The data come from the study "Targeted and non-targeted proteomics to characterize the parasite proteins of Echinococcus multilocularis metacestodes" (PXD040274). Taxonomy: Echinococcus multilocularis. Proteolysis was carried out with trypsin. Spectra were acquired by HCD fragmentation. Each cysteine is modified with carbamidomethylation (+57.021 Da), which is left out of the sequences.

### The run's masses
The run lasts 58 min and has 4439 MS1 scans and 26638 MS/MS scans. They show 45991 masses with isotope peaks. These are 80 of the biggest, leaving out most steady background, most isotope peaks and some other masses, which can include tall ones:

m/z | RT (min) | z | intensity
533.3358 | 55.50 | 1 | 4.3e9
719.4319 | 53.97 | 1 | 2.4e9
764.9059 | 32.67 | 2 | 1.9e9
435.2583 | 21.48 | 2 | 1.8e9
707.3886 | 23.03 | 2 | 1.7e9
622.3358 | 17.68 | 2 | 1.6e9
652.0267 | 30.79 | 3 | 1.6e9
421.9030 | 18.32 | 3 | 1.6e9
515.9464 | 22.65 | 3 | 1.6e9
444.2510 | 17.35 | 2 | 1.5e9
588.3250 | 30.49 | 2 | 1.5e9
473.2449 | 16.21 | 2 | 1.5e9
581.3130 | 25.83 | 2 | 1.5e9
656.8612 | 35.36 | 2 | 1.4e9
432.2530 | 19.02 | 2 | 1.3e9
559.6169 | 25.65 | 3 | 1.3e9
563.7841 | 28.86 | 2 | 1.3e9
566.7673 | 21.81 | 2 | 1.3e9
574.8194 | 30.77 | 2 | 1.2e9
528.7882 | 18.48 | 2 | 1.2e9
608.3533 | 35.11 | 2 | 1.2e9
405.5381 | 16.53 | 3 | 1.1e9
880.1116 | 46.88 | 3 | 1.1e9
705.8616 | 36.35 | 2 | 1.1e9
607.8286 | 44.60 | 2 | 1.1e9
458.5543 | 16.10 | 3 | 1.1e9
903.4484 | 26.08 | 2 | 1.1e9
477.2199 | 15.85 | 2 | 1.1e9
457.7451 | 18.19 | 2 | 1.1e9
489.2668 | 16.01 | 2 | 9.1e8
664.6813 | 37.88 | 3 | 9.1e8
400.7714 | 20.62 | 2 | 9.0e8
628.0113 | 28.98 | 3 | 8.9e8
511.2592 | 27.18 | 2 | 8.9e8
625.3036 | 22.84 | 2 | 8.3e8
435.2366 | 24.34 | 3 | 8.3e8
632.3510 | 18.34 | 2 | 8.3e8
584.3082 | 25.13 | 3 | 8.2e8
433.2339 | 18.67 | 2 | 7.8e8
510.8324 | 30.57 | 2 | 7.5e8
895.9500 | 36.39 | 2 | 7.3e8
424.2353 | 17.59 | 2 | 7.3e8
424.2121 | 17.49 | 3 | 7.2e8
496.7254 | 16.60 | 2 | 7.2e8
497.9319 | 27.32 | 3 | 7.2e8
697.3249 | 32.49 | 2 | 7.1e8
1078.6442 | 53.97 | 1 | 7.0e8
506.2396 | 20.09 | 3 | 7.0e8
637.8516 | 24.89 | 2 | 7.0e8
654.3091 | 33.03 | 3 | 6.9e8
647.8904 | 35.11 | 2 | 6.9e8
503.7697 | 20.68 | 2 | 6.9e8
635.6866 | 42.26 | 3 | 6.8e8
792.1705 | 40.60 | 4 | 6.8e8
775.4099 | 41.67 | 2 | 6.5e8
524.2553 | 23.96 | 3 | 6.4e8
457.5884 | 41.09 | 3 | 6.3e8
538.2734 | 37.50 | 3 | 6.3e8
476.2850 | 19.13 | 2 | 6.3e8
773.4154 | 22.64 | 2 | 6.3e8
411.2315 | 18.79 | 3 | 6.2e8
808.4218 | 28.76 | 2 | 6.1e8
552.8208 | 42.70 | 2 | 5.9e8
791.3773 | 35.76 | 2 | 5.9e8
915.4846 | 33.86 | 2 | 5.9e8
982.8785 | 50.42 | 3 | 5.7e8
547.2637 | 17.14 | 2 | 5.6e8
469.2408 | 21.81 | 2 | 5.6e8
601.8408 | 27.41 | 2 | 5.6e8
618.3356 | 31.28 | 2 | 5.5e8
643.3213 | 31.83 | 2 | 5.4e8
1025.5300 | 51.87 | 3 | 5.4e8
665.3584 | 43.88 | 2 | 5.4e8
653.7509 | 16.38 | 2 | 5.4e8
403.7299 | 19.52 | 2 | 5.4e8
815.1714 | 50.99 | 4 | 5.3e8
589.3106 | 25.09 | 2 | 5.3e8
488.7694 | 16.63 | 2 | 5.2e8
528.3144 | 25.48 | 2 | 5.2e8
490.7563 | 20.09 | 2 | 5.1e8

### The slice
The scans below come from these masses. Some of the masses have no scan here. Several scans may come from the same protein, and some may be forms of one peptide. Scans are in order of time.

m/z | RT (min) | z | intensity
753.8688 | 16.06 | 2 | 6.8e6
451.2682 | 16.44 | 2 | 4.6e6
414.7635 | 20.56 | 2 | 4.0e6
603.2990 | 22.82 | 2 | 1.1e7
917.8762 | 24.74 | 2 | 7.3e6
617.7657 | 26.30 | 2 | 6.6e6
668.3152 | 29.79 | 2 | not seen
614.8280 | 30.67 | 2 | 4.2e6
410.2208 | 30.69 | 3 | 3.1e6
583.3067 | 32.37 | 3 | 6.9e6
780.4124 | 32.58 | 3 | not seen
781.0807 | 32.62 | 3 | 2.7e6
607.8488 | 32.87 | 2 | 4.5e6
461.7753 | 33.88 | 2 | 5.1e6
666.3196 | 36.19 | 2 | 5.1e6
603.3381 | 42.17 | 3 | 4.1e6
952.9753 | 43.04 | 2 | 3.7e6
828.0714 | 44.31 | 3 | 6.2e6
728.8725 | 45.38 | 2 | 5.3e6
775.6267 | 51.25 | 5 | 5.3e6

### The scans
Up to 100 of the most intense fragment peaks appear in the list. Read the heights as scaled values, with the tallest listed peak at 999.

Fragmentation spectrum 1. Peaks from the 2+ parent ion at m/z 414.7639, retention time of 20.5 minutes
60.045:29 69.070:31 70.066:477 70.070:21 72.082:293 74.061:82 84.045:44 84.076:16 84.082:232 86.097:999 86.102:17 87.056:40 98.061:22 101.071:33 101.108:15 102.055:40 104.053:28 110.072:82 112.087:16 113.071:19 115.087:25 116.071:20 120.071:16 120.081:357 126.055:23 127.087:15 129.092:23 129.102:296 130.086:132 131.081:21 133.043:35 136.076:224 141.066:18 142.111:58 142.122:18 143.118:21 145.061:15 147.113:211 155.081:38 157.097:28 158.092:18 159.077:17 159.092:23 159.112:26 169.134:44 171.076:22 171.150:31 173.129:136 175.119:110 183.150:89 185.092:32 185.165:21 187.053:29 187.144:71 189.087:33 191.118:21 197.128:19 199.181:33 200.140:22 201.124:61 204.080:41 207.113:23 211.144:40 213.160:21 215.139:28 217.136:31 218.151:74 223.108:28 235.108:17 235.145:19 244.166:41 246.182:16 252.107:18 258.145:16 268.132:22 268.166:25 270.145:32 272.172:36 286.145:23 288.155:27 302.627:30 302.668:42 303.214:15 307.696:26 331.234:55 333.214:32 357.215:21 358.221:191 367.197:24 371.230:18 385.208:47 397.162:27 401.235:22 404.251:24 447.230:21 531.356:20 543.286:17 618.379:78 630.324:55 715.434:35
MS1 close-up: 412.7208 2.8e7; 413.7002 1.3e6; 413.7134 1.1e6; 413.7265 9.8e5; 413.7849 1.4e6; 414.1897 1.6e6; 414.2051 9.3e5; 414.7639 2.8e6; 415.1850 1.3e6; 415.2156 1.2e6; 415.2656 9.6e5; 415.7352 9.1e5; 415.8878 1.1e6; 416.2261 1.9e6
Top hit: LPSTVIAK, very strong
Protein: 1-acyl-sn-glycerol-3-phosphate acyltransferase (EmuJ_000233900, A0A087W1X6)
Ions assigned: 147.113: y(1) +K | 218.151: y(2) +A | 331.234: y(3) +I | 618.379: y(6) +STV | 715.434: y(7) +P | 358.221: y(7)(2+) | 211.144: b(2) +LP | 129.102: y(1)-H2O | 130.086: y(1)-NH3 | 200.140: y(2)-H2O | 201.124: y(2)-NH3 | 183.150: a(2) | 157.097: PS-CO internal | 171.076: ST-H2O internal | 185.092: PS internal | 185.165: VI-CO internal | 189.087: ST internal | 213.160: VI internal | 270.145: STV-H2O internal | 288.155: STV internal | 385.208: PSTV internal | 60.045: immonium S | 70.066: immonium P | 72.082: immonium V | 74.061: immonium T | 84.082: immonium K-NH3 | 86.097: immonium L/I | 101.108: immonium K

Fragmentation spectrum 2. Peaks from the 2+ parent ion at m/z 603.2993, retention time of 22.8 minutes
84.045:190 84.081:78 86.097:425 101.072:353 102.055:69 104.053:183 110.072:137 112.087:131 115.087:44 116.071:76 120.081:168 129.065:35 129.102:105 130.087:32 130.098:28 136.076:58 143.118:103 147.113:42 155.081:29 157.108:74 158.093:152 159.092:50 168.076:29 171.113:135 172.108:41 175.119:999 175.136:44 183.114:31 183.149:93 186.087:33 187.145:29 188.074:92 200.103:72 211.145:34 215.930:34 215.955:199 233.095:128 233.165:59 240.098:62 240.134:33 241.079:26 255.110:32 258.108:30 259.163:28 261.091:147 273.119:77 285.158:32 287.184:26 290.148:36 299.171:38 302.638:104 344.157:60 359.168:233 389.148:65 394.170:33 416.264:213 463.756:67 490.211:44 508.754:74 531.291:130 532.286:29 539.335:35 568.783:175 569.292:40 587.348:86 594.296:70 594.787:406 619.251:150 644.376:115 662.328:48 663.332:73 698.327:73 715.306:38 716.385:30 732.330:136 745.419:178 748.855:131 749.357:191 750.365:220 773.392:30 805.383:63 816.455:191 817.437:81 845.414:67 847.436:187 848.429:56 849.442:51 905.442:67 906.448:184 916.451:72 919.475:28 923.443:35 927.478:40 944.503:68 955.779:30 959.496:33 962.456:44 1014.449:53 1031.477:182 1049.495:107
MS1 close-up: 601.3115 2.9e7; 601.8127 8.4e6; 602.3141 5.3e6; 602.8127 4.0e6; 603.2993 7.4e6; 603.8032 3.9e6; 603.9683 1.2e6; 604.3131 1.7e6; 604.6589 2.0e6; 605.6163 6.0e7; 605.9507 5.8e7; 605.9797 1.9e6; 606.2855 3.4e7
Top hit: RSDMEILADR, very strong
Protein: Expressed conserved protein (EmuJ_000332800, A0A068Y0G8)
Ions assigned: 175.119: y(1) +R | 290.148: y(2) +D | 587.348: y(5) +ILA | 716.385: y(6) +E | 847.436: y(7) +M | 962.456: y(8) +D | 1049.495: y(9) +S | 359.168: b(3) +RSD | 490.211: b(4) +M | 619.251: b(5) +E | 732.330: b(6) +I | 845.414: b(7) +L | 916.451: b(8) +A | 1031.477: b(9) +D | 157.108: y(1)-H2O | 158.093: y(1)-NH3 | 273.119: y(2)-NH3 | 344.157: y(3)-NH3 | 715.306: b(6)-NH3 | 1014.449: b(9)-NH3 | 594.296: parent-H2O(2+) | 594.787: parent-NH3(2+) | 84.045: immonium E-H2O | 86.097: immonium L/I | 102.055: immonium E | 104.053: immonium M | 112.087: immonium R-NH3

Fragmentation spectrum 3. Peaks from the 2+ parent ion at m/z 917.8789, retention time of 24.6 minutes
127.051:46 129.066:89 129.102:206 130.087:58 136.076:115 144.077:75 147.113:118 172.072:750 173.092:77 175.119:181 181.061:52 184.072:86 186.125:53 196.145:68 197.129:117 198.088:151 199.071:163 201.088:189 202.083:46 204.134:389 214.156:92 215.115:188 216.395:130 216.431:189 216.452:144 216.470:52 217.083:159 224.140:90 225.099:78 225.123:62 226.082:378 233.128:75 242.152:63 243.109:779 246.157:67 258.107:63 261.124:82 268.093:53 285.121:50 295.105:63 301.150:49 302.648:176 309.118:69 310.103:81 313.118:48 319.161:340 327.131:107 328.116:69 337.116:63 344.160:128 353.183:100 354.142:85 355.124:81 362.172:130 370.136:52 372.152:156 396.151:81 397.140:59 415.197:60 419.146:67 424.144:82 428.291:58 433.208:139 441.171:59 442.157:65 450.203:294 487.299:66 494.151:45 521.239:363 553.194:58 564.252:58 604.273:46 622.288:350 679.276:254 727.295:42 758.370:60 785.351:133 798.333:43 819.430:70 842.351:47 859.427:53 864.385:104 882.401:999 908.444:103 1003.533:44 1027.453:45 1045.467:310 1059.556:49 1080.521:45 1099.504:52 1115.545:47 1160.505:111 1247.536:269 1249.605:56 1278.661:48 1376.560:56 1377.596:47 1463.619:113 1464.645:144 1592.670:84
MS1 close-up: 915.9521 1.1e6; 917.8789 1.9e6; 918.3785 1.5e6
Top hit: NGAESESDYPYTAMDGK, very strong
Protein: Cathepsin L-like proteinase (EmCLP1, Q0WYD8)
Ions assigned: 147.113: y(1) +K | 204.134: y(2) +G | 319.161: y(3) +D | 450.203: y(4) +M | 521.239: y(5) +A | 622.288: y(6) +T | 785.351: y(7) +Y | 882.401: y(8) +P | 1045.467: y(9) +Y | 1160.505: y(10) +D | 1247.536: y(11) +S | 1376.560: y(12) +E | 172.072: b(2) +NG | 243.109: b(3) +A | 372.152: b(4) +E | 129.102: y(1)-H2O | 130.087: y(1)-NH3 | 186.125: y(2)-H2O | 301.150: y(3)-H2O | 604.273: y(6)-H2O | 864.385: y(8)-H2O | 1027.453: y(9)-H2O | 225.099: b(3)-H2O | 226.082: b(3)-NH3 | 354.142: b(4)-H2O | 355.124: b(4)-NH3 | 441.171: b(5)-H2O | 442.157: b(5)-NH3 | 144.077: a(2) | 215.115: a(3) | 129.066: GA internal | 173.092: TA internal | 199.071: ES-H2O internal | 201.088: AE internal | 217.083: ES internal | 233.128: YP-CO internal | 258.107: GAE internal | 261.124: YP internal | 344.160: PYT-H2O internal | 362.172: PYT internal | 433.208: PYTA internal | 564.252: PYTAM internal | 679.276: PYTAMD internal | 136.076: immonium Y

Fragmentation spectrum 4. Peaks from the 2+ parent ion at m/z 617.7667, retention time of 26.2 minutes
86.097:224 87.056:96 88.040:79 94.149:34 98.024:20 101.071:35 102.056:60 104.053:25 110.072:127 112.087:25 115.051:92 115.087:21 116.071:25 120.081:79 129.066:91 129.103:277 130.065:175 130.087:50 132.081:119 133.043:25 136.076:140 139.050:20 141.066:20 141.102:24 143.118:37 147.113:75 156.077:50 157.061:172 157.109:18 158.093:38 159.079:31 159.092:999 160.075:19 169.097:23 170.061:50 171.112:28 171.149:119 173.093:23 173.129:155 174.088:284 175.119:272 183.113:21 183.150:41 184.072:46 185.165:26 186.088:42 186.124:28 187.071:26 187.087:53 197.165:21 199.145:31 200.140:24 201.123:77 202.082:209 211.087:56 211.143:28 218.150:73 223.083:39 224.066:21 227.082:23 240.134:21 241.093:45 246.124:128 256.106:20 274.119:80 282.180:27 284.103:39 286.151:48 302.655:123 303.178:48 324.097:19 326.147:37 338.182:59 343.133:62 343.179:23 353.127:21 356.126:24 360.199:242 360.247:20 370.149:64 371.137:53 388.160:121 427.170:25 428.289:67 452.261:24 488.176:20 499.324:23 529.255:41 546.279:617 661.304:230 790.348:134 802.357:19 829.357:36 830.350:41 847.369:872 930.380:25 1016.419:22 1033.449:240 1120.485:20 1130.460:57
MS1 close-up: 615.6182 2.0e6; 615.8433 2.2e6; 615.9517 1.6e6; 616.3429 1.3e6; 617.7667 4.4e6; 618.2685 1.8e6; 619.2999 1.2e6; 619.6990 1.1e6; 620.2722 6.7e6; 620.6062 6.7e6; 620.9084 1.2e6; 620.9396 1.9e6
Top hit: NSWGEDWGQR, very strong
Protein: Cathepsin L-like proteinase (EmCLP1, Q0WYD8)
Ions assigned: 175.119: y(1) +R | 303.178: y(2) +Q | 360.199: y(3) +G | 546.279: y(4) +W | 661.304: y(5) +D | 790.348: y(6) +E | 847.369: y(7) +G | 1033.449: y(8) +W | 1120.485: y(9) +S | 202.082: b(2) +NS | 388.160: b(3) +W | 157.109: y(1)-H2O | 158.093: y(1)-NH3 | 286.151: y(2)-NH3 | 529.255: y(4)-NH3 | 829.357: y(7)-H2O | 830.350: y(7)-NH3 | 1016.419: y(8)-NH3 | 184.072: b(2)-H2O | 370.149: b(3)-H2O | 371.137: b(3)-NH3 | 427.170: b(4)-H2O | 87.056: a(1) | 174.088: a(2) | 186.088: GQ internal | 187.071: GE internal | 246.124: SW-CO internal | 256.106: SW-H2O internal | 274.119: SW internal | 488.176: WGED internal | 88.040: immonium D | 101.071: immonium Q | 102.056: immonium E | 112.087: immonium R-NH3 | 159.092: immonium W

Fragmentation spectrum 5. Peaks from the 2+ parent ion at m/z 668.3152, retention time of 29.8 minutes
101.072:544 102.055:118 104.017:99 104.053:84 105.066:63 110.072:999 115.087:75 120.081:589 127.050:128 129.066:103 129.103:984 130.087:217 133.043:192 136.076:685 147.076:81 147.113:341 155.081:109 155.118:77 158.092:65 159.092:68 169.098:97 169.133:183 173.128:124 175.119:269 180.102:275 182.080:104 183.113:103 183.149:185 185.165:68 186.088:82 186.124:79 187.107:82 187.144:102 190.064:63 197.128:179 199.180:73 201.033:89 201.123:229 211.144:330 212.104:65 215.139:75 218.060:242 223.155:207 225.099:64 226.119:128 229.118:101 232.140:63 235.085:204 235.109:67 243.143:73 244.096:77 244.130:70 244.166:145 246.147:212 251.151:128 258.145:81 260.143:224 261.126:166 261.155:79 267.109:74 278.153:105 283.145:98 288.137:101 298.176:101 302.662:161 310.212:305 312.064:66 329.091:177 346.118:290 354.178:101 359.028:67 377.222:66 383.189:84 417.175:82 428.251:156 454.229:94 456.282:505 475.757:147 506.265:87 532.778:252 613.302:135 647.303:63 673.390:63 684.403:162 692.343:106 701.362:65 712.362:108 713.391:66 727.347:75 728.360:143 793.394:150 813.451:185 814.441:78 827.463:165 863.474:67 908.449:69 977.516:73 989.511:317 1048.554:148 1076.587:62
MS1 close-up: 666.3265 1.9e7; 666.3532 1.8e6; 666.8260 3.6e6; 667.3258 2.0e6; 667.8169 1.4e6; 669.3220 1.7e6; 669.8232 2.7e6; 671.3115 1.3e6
Top hit: CGQPVTWEVMK via the M+1 peak, very strong
Protein: Expressed conserved protein (EmuJ_000332800, A0A068Y0G8)
Ions assigned: 147.113: y(1) +K | 278.153: y(2) +M | 377.222: y(3) +V | 506.265: y(4) +E | 692.343: y(5) +W | 793.394: y(6) +T | 989.511: y(8) +PV | 218.060: b(2) +CG | 346.118: b(3) +Q | 129.103: y(1)-H2O | 130.087: y(1)-NH3 | 260.143: y(2)-H2O | 261.126: y(2)-NH3 | 329.091: b(3)-NH3 | 133.043: a(1) | 190.064: a(2) | 101.072: immonium Q | 102.055: immonium E | 104.053: immonium M | 159.092: immonium W

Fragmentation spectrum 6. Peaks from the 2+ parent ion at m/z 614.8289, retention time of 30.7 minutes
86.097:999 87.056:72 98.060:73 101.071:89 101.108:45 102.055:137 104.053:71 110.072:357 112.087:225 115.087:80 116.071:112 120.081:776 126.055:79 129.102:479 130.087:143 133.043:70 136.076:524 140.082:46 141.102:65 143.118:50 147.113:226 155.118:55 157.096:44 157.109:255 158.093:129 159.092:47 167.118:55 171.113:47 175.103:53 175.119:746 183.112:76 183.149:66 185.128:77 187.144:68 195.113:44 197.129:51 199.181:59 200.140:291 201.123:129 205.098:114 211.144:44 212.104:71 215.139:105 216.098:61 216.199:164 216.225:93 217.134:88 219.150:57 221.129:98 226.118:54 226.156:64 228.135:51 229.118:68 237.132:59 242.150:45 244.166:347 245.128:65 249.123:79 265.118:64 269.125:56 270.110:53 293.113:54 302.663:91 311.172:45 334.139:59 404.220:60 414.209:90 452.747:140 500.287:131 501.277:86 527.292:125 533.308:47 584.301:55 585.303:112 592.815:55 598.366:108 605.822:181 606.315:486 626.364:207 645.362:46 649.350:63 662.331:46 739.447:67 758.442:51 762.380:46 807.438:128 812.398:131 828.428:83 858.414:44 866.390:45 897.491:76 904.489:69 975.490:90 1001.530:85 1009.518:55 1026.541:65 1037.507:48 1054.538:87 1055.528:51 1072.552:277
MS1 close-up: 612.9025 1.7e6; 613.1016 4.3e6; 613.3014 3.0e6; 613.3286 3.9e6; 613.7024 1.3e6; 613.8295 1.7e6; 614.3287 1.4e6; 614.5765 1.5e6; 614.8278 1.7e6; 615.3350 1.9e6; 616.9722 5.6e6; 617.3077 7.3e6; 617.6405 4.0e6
Top hit: RPFTFYLER, very strong
Protein: Expressed conserved protein (EmuJ_000332800, A0A068Y0G8)
Ions assigned: 175.119: y(1) +R | 828.428: y(6) | 975.490: y(7) +F | 1072.552: y(8) +P | 649.350: b(5) | 812.398: b(6) +Y | 1054.538: b(8) +LE | 157.109: y(1)-H2O | 158.093: y(1)-NH3 | 1055.528: y(8)-NH3 | 237.132: b(2)-NH3 | 1037.507: b(8)-NH3 | 1026.541: a(8) | 605.822: parent-H2O(2+) | 606.315: parent-NH3(2+) | 86.097: immonium L/I | 102.055: immonium E | 112.087: immonium R-NH3 | 120.081: immonium F | 136.076: immonium Y

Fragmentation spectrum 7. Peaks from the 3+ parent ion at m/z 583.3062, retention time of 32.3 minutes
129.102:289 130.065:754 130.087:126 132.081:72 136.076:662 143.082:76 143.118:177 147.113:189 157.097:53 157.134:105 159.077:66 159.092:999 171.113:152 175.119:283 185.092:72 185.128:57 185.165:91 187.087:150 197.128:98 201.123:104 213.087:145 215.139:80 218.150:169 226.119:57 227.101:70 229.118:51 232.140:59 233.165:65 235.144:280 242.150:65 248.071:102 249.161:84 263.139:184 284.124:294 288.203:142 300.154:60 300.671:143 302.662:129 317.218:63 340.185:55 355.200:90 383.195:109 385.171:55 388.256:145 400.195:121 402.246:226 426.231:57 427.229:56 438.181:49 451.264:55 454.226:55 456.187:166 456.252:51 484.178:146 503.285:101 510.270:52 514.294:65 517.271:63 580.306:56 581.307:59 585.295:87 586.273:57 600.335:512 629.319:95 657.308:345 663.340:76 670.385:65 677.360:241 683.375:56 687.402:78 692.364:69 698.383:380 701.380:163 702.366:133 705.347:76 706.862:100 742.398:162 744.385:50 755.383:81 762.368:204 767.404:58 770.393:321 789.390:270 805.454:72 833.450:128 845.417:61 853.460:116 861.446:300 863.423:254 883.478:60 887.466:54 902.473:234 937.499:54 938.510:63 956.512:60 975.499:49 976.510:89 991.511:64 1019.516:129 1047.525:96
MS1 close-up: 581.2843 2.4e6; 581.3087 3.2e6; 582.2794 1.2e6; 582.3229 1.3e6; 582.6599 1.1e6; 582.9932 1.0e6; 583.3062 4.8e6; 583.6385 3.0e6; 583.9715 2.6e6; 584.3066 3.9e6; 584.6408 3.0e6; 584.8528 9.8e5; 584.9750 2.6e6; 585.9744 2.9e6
Top hit: LADRLEYWTPDAVAK, very strong
Protein: Expressed conserved protein (EmuJ_000332800, A0A068Y0G8)
Ions assigned: 147.113: y(1) +K | 218.150: y(2) +A | 317.218: y(3) +V | 388.256: y(4) +A | 503.285: y(5) +D | 600.335: y(6) +P | 300.671: y(6)(2+) | 701.380: y(7) +T | 887.466: y(8) +W | 185.128: b(2) +LA | 300.154: b(3) +D | 456.252: b(4) +R | 698.383: b(6) +LE | 861.446: b(7) +Y | 1047.525: b(8) +W | 129.102: y(1)-H2O | 130.087: y(1)-NH3 | 201.123: y(2)-NH3 | 683.375: y(7)-H2O | 157.134: a(2) | 670.385: a(6) | 833.450: a(7) | 242.150: AVA internal | 284.124: PDA internal | 383.195: PDAV internal | 385.171: TPDA internal | 454.226: PDAVA internal | 136.076: immonium Y | 159.092: immonium W

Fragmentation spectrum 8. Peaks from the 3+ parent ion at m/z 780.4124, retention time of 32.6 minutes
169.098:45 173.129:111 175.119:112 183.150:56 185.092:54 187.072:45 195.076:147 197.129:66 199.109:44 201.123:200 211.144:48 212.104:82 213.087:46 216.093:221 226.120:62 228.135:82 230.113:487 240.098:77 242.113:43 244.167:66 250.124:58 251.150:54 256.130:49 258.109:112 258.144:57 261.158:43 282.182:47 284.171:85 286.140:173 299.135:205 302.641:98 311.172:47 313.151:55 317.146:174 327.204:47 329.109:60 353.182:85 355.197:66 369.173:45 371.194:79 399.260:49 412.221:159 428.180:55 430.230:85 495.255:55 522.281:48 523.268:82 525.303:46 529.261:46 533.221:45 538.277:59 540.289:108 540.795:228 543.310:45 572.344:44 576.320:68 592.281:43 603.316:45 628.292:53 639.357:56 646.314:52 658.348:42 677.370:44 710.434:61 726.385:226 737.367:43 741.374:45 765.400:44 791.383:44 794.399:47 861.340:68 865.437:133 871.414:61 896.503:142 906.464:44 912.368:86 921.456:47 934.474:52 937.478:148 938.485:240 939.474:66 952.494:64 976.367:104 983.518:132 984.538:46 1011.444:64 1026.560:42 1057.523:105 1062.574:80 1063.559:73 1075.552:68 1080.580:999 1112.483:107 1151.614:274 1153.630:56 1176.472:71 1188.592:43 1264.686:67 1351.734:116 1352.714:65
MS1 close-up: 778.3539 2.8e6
Top hit: TQSLIDSGSVSLAPSGISVQQHK, very strong
Protein: WD40 repeat domain containing protein (EmuJ_001139000, A0A068YK20)
Ions assigned: 284.171: y(2) +HK | 540.289: y(4) +QQ | 639.357: y(5) +V | 726.385: y(6) +S | 896.503: y(8) +GI | 983.518: y(9) +S | 1080.580: y(10) +P | 540.795: y(10)(2+) | 1151.614: y(11) +A | 576.320: y(11)(2+) | 1264.686: y(12) +L | 1351.734: y(13) +S | 230.113: b(2) +TQ | 317.146: b(3) +S | 430.230: b(4) +L | 543.310: b(5) +I | 658.348: b(6) +D | 1188.592: b(12) | 522.281: y(4)-H2O | 523.268: y(4)-NH3 | 1062.574: y(10)-H2O | 1063.559: y(10)-NH3 | 212.104: b(2)-H2O | 213.087: b(2)-NH3 | 299.135: b(3)-H2O | 412.221: b(4)-H2O | 525.303: b(5)-H2O | 871.414: b(9)-H2O | 1057.523: b(11)-H2O | 169.098: AP internal | 173.129: SL-CO internal | 185.092: PS internal | 201.123: SL internal | 228.135: VQ internal | 242.113: PSG internal | 256.130: APS internal | 258.144: SGI internal | 282.182: LAP internal | 313.151: APSG internal | 355.197: PSGI internal

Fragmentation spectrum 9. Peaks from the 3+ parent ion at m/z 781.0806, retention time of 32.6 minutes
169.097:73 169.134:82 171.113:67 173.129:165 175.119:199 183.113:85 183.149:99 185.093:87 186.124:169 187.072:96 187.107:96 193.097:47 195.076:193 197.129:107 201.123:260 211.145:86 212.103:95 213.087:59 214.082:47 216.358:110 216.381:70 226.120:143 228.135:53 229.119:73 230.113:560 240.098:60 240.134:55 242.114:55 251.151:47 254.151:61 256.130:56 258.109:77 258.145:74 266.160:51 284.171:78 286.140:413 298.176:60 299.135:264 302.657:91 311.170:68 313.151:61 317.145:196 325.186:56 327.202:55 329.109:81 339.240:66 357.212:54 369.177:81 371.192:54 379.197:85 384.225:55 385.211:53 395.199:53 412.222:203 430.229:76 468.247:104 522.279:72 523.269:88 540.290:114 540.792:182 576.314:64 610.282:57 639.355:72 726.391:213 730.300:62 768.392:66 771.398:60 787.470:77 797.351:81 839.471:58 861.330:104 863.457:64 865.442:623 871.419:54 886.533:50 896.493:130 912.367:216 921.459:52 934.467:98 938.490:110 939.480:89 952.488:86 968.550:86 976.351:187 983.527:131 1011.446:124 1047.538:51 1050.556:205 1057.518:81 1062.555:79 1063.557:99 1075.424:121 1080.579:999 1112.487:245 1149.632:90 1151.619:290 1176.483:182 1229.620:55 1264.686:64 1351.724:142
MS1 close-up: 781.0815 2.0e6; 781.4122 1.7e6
Top hit: TQSLIDSGSVSLAPSGISVQQHK via the M+2 peak, very strong
Protein: WD40 repeat domain containing protein (EmuJ_001139000, A0A068YK20)
Ions assigned: 284.171: y(2) +HK | 540.290: y(4) +QQ | 639.355: y(5) +V | 726.391: y(6) +S | 839.471: y(7) +I | 896.493: y(8) +G | 983.527: y(9) +S | 1080.579: y(10) +P | 540.792: y(10)(2+) | 1151.619: y(11) +A | 576.314: y(11)(2+) | 1264.686: y(12) +L | 1351.724: y(13) +S | 230.113: b(2) +TQ | 317.145: b(3) +S | 430.229: b(4) +L | 266.160: y(2)-H2O | 395.199: y(3)-NH3 | 522.279: y(4)-H2O | 1062.555: y(10)-H2O | 1063.557: y(10)-NH3 | 212.103: b(2)-H2O | 213.087: b(2)-NH3 | 299.135: b(3)-H2O | 412.222: b(4)-H2O | 871.419: b(9)-H2O | 1057.518: b(11)-H2O | 240.134: SGI-H2O internal | 242.114: PSG internal | 256.130: APS internal | 258.145: SGI internal | 313.151: APSG internal | 357.212: GISV internal

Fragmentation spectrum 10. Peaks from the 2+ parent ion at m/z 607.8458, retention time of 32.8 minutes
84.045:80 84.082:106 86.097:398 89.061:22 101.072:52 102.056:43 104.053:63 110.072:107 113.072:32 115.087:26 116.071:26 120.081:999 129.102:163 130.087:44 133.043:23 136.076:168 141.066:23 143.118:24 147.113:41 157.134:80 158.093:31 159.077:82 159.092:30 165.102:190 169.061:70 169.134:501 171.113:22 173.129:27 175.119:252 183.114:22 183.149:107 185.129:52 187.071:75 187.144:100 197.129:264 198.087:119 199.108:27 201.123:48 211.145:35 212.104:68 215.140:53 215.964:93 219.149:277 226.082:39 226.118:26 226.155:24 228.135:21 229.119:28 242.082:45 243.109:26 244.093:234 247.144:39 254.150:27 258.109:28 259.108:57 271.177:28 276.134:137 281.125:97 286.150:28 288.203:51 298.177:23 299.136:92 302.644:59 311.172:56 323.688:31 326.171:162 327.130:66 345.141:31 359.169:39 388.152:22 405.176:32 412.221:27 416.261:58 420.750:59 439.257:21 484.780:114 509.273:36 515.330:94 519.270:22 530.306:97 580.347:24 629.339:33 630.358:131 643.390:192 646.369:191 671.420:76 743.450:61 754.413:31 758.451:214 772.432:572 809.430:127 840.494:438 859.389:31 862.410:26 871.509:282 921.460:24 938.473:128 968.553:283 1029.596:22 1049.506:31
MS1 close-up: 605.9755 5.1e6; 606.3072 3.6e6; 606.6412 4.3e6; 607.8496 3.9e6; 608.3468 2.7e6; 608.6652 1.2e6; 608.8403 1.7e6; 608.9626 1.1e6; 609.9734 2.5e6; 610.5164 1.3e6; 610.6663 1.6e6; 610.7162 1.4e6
Top hit: FVPVEINQLR, very strong
Protein: mitogen-activated protein kinase (mpk2, B1VK40)
Ions assigned: 175.119: y(1) +R | 288.203: y(2) +L | 416.261: y(3) +Q | 530.306: y(4) +N | 643.390: y(5) +I | 772.432: y(6) +E | 968.553: y(8) +PV | 484.780: y(8)(2+) | 247.144: b(2) +FV | 158.093: y(1)-NH3 | 271.177: y(2)-NH3 | 219.149: a(2) | 326.171: PVE internal | 439.257: PVEI internal | 84.045: immonium E-H2O | 86.097: immonium L/I | 101.072: immonium Q | 102.056: immonium E | 120.081: immonium F
Likely interfering peptide: DAGTISGLNVLR (2+, m/z 608.34): 187.071: b(2) | 244.093: b(3) | 345.141: b(4) | 671.420: y(6) | 758.451: y(7)

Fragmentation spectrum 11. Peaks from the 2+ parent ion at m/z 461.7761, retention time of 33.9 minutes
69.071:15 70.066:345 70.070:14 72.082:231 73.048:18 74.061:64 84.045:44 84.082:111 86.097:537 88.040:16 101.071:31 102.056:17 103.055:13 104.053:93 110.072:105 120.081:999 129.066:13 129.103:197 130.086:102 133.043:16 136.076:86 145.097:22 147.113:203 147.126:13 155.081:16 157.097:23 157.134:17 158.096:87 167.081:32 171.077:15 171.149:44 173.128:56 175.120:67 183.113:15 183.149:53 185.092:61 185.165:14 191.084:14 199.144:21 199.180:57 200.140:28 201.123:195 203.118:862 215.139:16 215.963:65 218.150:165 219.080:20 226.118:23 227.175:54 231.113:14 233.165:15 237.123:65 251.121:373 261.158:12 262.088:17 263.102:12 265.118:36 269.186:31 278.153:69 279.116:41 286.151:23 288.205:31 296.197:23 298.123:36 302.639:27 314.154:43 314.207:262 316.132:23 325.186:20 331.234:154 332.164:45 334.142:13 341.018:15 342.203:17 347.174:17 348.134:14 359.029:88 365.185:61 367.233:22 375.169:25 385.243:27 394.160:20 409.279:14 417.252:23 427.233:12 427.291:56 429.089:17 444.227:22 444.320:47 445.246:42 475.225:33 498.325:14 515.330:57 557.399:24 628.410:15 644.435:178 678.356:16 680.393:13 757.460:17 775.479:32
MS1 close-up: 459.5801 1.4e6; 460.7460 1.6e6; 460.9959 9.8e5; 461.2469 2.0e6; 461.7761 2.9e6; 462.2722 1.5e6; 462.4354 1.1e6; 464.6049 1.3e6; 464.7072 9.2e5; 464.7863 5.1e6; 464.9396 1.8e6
Top hit: FMSLIIAK, very strong
Protein: Expressed conserved protein (EmuJ_000332800, A0A068Y0G8)
Ions assigned: 147.113: y(1) +K | 218.150: y(2) +A | 331.234: y(3) +I | 444.320: y(4) +I | 557.399: y(5) +L | 644.435: y(6) +S | 775.479: y(7) +M | 279.116: b(2) +FM | 129.103: y(1)-H2O | 130.086: y(1)-NH3 | 200.140: y(2)-H2O | 201.123: y(2)-NH3 | 314.207: y(3)-NH3 | 427.291: y(4)-NH3 | 757.460: y(7)-H2O | 348.134: b(3)-H2O | 251.121: a(2) | 191.084: MS-CO internal | 199.180: LI-CO internal | 219.080: MS internal | 227.175: LI internal | 314.154: MSL-H2O internal | 332.164: MSL internal | 445.246: MSLI internal | 84.082: immonium K-NH3 | 86.097: immonium L/I | 104.053: immonium M | 120.081: immonium F

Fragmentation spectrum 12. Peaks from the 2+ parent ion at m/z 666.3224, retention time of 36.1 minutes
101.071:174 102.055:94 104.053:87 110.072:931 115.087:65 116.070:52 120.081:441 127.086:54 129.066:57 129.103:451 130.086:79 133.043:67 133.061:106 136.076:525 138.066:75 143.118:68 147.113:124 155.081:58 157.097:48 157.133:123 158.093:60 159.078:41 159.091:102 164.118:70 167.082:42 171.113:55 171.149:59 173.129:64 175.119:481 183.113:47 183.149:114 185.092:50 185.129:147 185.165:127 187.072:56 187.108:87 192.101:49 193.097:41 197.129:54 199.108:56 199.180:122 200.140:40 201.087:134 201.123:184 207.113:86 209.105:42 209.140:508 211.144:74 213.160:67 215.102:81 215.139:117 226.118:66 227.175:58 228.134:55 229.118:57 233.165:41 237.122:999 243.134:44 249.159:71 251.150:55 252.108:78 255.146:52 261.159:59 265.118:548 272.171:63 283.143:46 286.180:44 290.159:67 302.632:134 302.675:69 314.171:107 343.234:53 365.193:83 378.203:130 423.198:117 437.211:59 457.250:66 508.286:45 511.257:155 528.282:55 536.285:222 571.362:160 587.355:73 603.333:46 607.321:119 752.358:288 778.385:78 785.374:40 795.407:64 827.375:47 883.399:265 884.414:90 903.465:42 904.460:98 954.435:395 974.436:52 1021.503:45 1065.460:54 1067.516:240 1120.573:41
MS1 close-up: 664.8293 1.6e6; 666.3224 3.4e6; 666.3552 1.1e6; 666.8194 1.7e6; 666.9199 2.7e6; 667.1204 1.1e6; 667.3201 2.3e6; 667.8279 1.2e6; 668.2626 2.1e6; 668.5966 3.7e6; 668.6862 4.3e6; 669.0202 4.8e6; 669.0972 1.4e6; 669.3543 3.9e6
Top hit: TYLAMSEVFDR, very strong
Protein: 1-acyl-sn-glycerol-3-phosphate acyltransferase (EmuJ_000233900, A0A087W1X6)
Ions assigned: 175.119: y(1) +R | 437.211: y(3) +FD | 536.285: y(4) +V | 752.358: y(6) +SE | 883.399: y(7) +M | 954.435: y(8) +A | 1067.516: y(9) +L | 265.118: b(2) +TY | 378.203: b(3) +L | 158.093: y(1)-NH3 | 237.122: a(2) | 102.055: immonium E | 104.053: immonium M | 120.081: immonium F | 136.076: immonium Y

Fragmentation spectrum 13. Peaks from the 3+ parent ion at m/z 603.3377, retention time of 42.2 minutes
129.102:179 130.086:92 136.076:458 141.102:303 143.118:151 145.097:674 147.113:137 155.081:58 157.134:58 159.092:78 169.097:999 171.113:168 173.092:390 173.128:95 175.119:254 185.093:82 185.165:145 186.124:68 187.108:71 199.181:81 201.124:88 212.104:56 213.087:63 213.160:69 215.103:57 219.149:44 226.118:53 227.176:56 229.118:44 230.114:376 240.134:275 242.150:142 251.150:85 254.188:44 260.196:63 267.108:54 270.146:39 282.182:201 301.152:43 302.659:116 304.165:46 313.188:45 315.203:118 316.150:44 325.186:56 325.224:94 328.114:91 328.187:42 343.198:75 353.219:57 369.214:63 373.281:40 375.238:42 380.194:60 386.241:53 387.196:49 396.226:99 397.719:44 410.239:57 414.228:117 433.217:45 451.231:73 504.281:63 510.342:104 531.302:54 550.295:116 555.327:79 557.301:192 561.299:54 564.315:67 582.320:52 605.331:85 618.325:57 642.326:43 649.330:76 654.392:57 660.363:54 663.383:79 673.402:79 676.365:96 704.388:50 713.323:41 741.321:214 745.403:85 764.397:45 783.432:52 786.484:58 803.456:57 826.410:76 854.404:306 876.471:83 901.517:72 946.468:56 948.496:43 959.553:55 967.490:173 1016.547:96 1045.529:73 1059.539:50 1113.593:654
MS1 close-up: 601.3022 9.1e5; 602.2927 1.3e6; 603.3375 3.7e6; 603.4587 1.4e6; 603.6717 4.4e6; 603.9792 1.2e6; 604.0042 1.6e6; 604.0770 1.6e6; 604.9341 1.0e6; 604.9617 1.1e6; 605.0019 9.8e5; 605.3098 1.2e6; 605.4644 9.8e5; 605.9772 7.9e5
Top hit: TAGLAPAIPDDLYHLIK, very strong
Protein: Small ribosomal subunit protein uS15 (EmuJ_000856900, A0A068YCH8)
Ions assigned: 147.113: y(1) +K | 260.196: y(2) +I | 373.281: y(3) +L | 510.342: y(4) +H | 673.402: y(5) +Y | 786.484: y(6) +L | 901.517: y(7) +D | 1016.547: y(8) +D | 1113.593: y(9) +P | 557.301: y(9)(2+) | 173.092: b(2) +TA | 230.114: b(3) +G | 343.198: b(4) +L | 582.320: b(7) +APA | 129.102: y(1)-H2O | 130.086: y(1)-NH3 | 605.331: y(10)-NH3(2+) | 155.081: b(2)-H2O | 212.104: b(3)-H2O | 325.186: b(4)-H2O | 396.226: b(5)-H2O | 564.315: b(7)-H2O | 145.097: a(2) | 315.203: a(4) | 240.134: APA internal | 242.150: AGL internal | 282.182: LAP internal | 313.188: AGLA internal | 328.114: PDD internal | 353.219: LAPA internal | 741.321: PDDLYH internal | 136.076: immonium Y

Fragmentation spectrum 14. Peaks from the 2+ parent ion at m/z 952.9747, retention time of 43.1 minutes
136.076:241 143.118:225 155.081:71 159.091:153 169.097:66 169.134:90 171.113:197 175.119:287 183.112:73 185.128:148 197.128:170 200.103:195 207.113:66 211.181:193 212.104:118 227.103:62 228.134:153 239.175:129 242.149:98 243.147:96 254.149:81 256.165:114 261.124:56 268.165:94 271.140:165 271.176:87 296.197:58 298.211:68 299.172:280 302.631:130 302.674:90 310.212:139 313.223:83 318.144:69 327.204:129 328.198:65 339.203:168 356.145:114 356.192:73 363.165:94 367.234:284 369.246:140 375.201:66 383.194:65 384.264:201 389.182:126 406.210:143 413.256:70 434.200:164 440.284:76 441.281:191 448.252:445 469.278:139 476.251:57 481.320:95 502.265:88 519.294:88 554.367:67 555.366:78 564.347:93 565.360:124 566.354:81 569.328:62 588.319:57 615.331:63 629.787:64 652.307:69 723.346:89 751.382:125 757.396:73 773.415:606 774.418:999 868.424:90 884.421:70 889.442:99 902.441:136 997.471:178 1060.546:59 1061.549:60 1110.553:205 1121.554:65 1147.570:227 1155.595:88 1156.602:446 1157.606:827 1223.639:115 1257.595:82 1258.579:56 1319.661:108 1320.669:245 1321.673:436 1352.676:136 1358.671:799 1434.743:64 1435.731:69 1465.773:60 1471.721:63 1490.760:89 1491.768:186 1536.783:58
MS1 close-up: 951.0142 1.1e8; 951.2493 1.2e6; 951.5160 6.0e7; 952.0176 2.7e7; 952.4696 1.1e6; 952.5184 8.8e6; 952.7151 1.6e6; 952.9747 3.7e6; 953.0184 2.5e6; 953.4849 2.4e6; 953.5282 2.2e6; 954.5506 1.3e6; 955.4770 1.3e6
Top hit: AGAAYLPNPVAEVFSQDR, strong
Protein: WD40 repeat domain containing protein (EmuJ_001139000, A0A068YK20)
Ions assigned: 175.119: y(1) +R | 652.307: y(5) | 751.382: y(6) +V | 1147.570: y(10) | 1358.671: y(12) +PN | 200.103: b(3) +AGA | 271.140: b(4) +A | 434.200: b(5) +Y | 243.147: a(4) | 406.210: a(5) | 136.076: immonium Y
Likely interfering peptide: IALAALEILENEHLAER (2+, m/z 953.03): 185.128: b(2) | 298.211: b(3) | 375.201: y(3) | 440.284: b(5) | 868.424: y(7) | 997.471: y(8) | 1110.553: y(9) | 1223.639: y(10) | 1352.676: y(11) | 1465.773: y(12)

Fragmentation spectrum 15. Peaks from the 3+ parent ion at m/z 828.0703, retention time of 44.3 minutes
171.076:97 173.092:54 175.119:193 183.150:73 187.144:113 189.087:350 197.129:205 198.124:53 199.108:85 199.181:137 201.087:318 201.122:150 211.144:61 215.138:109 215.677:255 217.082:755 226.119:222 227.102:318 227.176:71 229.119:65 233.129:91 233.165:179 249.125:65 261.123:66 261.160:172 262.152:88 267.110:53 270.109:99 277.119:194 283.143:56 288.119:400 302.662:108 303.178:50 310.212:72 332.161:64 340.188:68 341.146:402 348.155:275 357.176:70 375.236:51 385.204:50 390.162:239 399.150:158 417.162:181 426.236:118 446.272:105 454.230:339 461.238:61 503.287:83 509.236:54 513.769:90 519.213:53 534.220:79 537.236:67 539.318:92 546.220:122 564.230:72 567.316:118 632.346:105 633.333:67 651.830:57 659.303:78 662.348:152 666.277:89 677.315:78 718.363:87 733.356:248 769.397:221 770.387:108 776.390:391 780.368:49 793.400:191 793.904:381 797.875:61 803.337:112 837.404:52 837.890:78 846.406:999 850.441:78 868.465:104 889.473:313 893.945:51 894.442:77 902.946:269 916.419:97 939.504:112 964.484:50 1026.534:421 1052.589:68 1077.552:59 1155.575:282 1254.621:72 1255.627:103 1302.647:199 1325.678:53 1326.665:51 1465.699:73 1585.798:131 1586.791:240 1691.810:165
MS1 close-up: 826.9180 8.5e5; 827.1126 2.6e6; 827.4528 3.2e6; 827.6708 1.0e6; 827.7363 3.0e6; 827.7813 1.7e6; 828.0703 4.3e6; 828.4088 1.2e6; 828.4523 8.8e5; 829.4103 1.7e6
Top hit: SEAEFILPEYFEHLNSEAISR via the M+1 peak, very strong
Protein: Expressed conserved protein (EmuJ_000332800, A0A068Y0G8)
Ions assigned: 175.119: y(1) +R | 262.152: y(2) +S | 375.236: y(3) +I | 446.272: y(4) +A | 662.348: y(6) +SE | 776.390: y(7) +N | 889.473: y(8) +L | 1026.534: y(9) +H | 513.769: y(9)(2+) | 1155.575: y(10) +E | 1302.647: y(11) +F | 651.830: y(11)(2+) | 1465.699: y(12) +Y | 733.356: y(12)(2+) | 797.875: y(13)(2+) +E | 1691.810: y(14) +P | 846.406: y(14)(2+) | 902.946: y(15)(2+) +L | 217.082: b(2) +SE | 288.119: b(3) +A | 417.162: b(4) +E | 564.230: b(5) +F | 677.315: b(6) +I | 837.404: y(14)-H2O(2+) | 837.890: y(14)-NH3(2+) | 893.945: y(15)-H2O(2+) | 270.109: b(3)-H2O | 399.150: b(4)-H2O | 546.220: b(5)-H2O | 659.303: b(6)-H2O | 189.087: a(2) | 173.092: EA-CO internal | 183.150: LP-CO internal | 199.108: PE-CO internal | 199.181: IL-CO internal | 201.087: EA internal | 201.122: IS internal | 211.144: LP internal | 227.102: PE internal | 227.176: IL internal | 233.165: FI-CO internal | 249.125: EF-CO internal | 261.160: FI internal | 267.110: EH internal | 277.119: EF internal | 340.188: LPE internal | 348.155: AEF internal | 461.238: AEFI internal | 503.287: EFIL internal | 537.236: PEYF internal | 666.277: PEYFE internal | 803.337: PEYFEH internal | 894.442: y(15)-H2O(2+) M+1

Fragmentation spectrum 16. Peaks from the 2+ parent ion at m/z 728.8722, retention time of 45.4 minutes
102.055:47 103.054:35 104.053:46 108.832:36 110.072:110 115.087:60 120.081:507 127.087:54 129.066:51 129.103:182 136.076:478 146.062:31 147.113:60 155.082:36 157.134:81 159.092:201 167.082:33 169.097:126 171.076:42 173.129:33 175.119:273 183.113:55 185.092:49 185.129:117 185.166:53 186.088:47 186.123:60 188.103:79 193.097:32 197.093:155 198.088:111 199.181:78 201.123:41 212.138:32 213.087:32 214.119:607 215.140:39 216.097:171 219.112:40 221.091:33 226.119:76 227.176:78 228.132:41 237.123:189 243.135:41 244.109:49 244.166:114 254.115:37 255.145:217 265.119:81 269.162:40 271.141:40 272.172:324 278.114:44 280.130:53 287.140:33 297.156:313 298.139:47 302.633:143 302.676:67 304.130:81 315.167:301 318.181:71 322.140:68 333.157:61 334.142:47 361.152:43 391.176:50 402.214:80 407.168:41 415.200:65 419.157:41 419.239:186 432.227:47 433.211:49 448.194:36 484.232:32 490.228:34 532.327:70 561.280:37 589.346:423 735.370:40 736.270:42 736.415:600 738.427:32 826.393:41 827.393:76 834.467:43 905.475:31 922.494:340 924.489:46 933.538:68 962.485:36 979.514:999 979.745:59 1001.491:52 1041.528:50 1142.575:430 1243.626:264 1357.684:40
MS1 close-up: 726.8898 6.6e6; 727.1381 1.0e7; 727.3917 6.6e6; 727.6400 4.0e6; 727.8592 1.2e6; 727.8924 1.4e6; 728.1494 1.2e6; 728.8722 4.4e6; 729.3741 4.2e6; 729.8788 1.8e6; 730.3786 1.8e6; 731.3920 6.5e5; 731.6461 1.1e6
Top hit: VNTYGWFGLFPR, very strong
Protein: Expressed conserved protein (EmuJ_000332800, A0A068Y0G8)
Ions assigned: 175.119: y(1) +R | 272.172: y(2) +P | 419.239: y(3) +F | 532.327: y(4) +L | 589.346: y(5) +G | 736.415: y(6) +F | 922.494: y(7) +W | 979.514: y(8) +G | 1142.575: y(9) +Y | 1243.626: y(10) +T | 214.119: b(2) +VN | 315.167: b(3) +T | 255.145: y(2)-NH3 | 402.214: y(3)-NH3 | 905.475: y(7)-NH3 | 962.485: y(8)-NH3 | 197.093: b(2)-NH3 | 297.156: b(3)-H2O | 298.139: b(3)-NH3 | 186.123: a(2) | 188.103: NT-CO internal | 193.097: YG-CO internal | 198.088: NT-H2O internal | 216.097: NT internal | 221.091: YG internal | 237.123: TY-CO internal | 244.109: GW internal | 265.119: TY internal | 304.130: TYG-H2O internal | 318.181: FGL internal | 322.140: TYG internal | 391.176: GWF internal | 407.168: YGW internal | 120.081: immonium F | 136.076: immonium Y | 159.092: immonium W

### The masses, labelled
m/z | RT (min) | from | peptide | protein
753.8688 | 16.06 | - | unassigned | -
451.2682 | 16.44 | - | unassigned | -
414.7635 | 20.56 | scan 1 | LPSTVIAK | 1-acyl-sn-glycerol-3-phosphate acyltransferase (A0A087W1X6)
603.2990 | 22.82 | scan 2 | RSDMEILADR | Expressed conserved protein (A0A068Y0G8)
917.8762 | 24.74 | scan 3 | NGAESESDYPYTAMDGK | EmCLP1
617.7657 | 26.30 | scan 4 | NSWGEDWGQR | EmCLP1
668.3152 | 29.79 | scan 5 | CGQPVTWEVMK via the M+1 peak | Expressed conserved protein (A0A068Y0G8)
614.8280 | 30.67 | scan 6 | RPFTFYLER | Expressed conserved protein (A0A068Y0G8)
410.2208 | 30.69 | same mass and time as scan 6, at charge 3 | RPFTFYLER | Expressed conserved protein (A0A068Y0G8)
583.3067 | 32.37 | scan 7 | LADRLEYWTPDAVAK | Expressed conserved protein (A0A068Y0G8)
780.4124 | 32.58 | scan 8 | TQSLIDSGSVSLAPSGISVQQHK | WD40 repeat domain containing protein (A0A068YK20)
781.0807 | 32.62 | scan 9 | TQSLIDSGSVSLAPSGISVQQHK via the M+2 peak | WD40 repeat domain containing protein (A0A068YK20)
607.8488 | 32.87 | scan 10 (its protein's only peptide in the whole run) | FVPVEINQLR | mpk2 (rests on one peptide)
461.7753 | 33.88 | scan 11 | FMSLIIAK | Expressed conserved protein (A0A068Y0G8)
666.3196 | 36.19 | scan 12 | TYLAMSEVFDR | 1-acyl-sn-glycerol-3-phosphate acyltransferase (A0A087W1X6)
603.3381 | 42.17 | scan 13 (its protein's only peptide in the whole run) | TAGLAPAIPDDLYHLIK | Small ribosomal subunit protein uS15 (A0A068YCH8) (rests on one peptide)
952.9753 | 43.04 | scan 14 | AGAAYLPNPVAEVFSQDR | WD40 repeat domain containing protein (A0A068YK20)
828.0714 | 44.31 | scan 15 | SEAEFILPEYFEHLNSEAISR via the M+1 peak | Expressed conserved protein (A0A068Y0G8)
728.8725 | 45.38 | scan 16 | VNTYGWFGLFPR | Expressed conserved protein (A0A068Y0G8)
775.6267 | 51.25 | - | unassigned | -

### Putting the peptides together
- Scans 1 and 12: 2 peptides of 1-acyl-sn-glycerol-3-phosphate acyltransferase (EmuJ_000233900, A0A087W1X6). These scans cover residues 111-118 and 246-256 of its 274 residues.
- Scans 2, 5, 6, 7, 11, 15 and 16: 7 peptides of Expressed conserved protein (EmuJ_000332800, A0A068Y0G8). These scans cover residues 70-80, 90-104, 144-153, 230-241 and 265-302 of its 346 residues.
- Scans 3 and 4: 2 peptides of Cathepsin L-like proteinase (EmCLP1, Q0WYD8). These scans cover residues 201-217 and 305-314 of its 338 residues.
- Scans 8, 9 and 14: 2 peptides of WD40 repeat domain containing protein (EmuJ_001139000, A0A068YK20). These scans cover residues 315-332 and 424-446 of its 489 residues.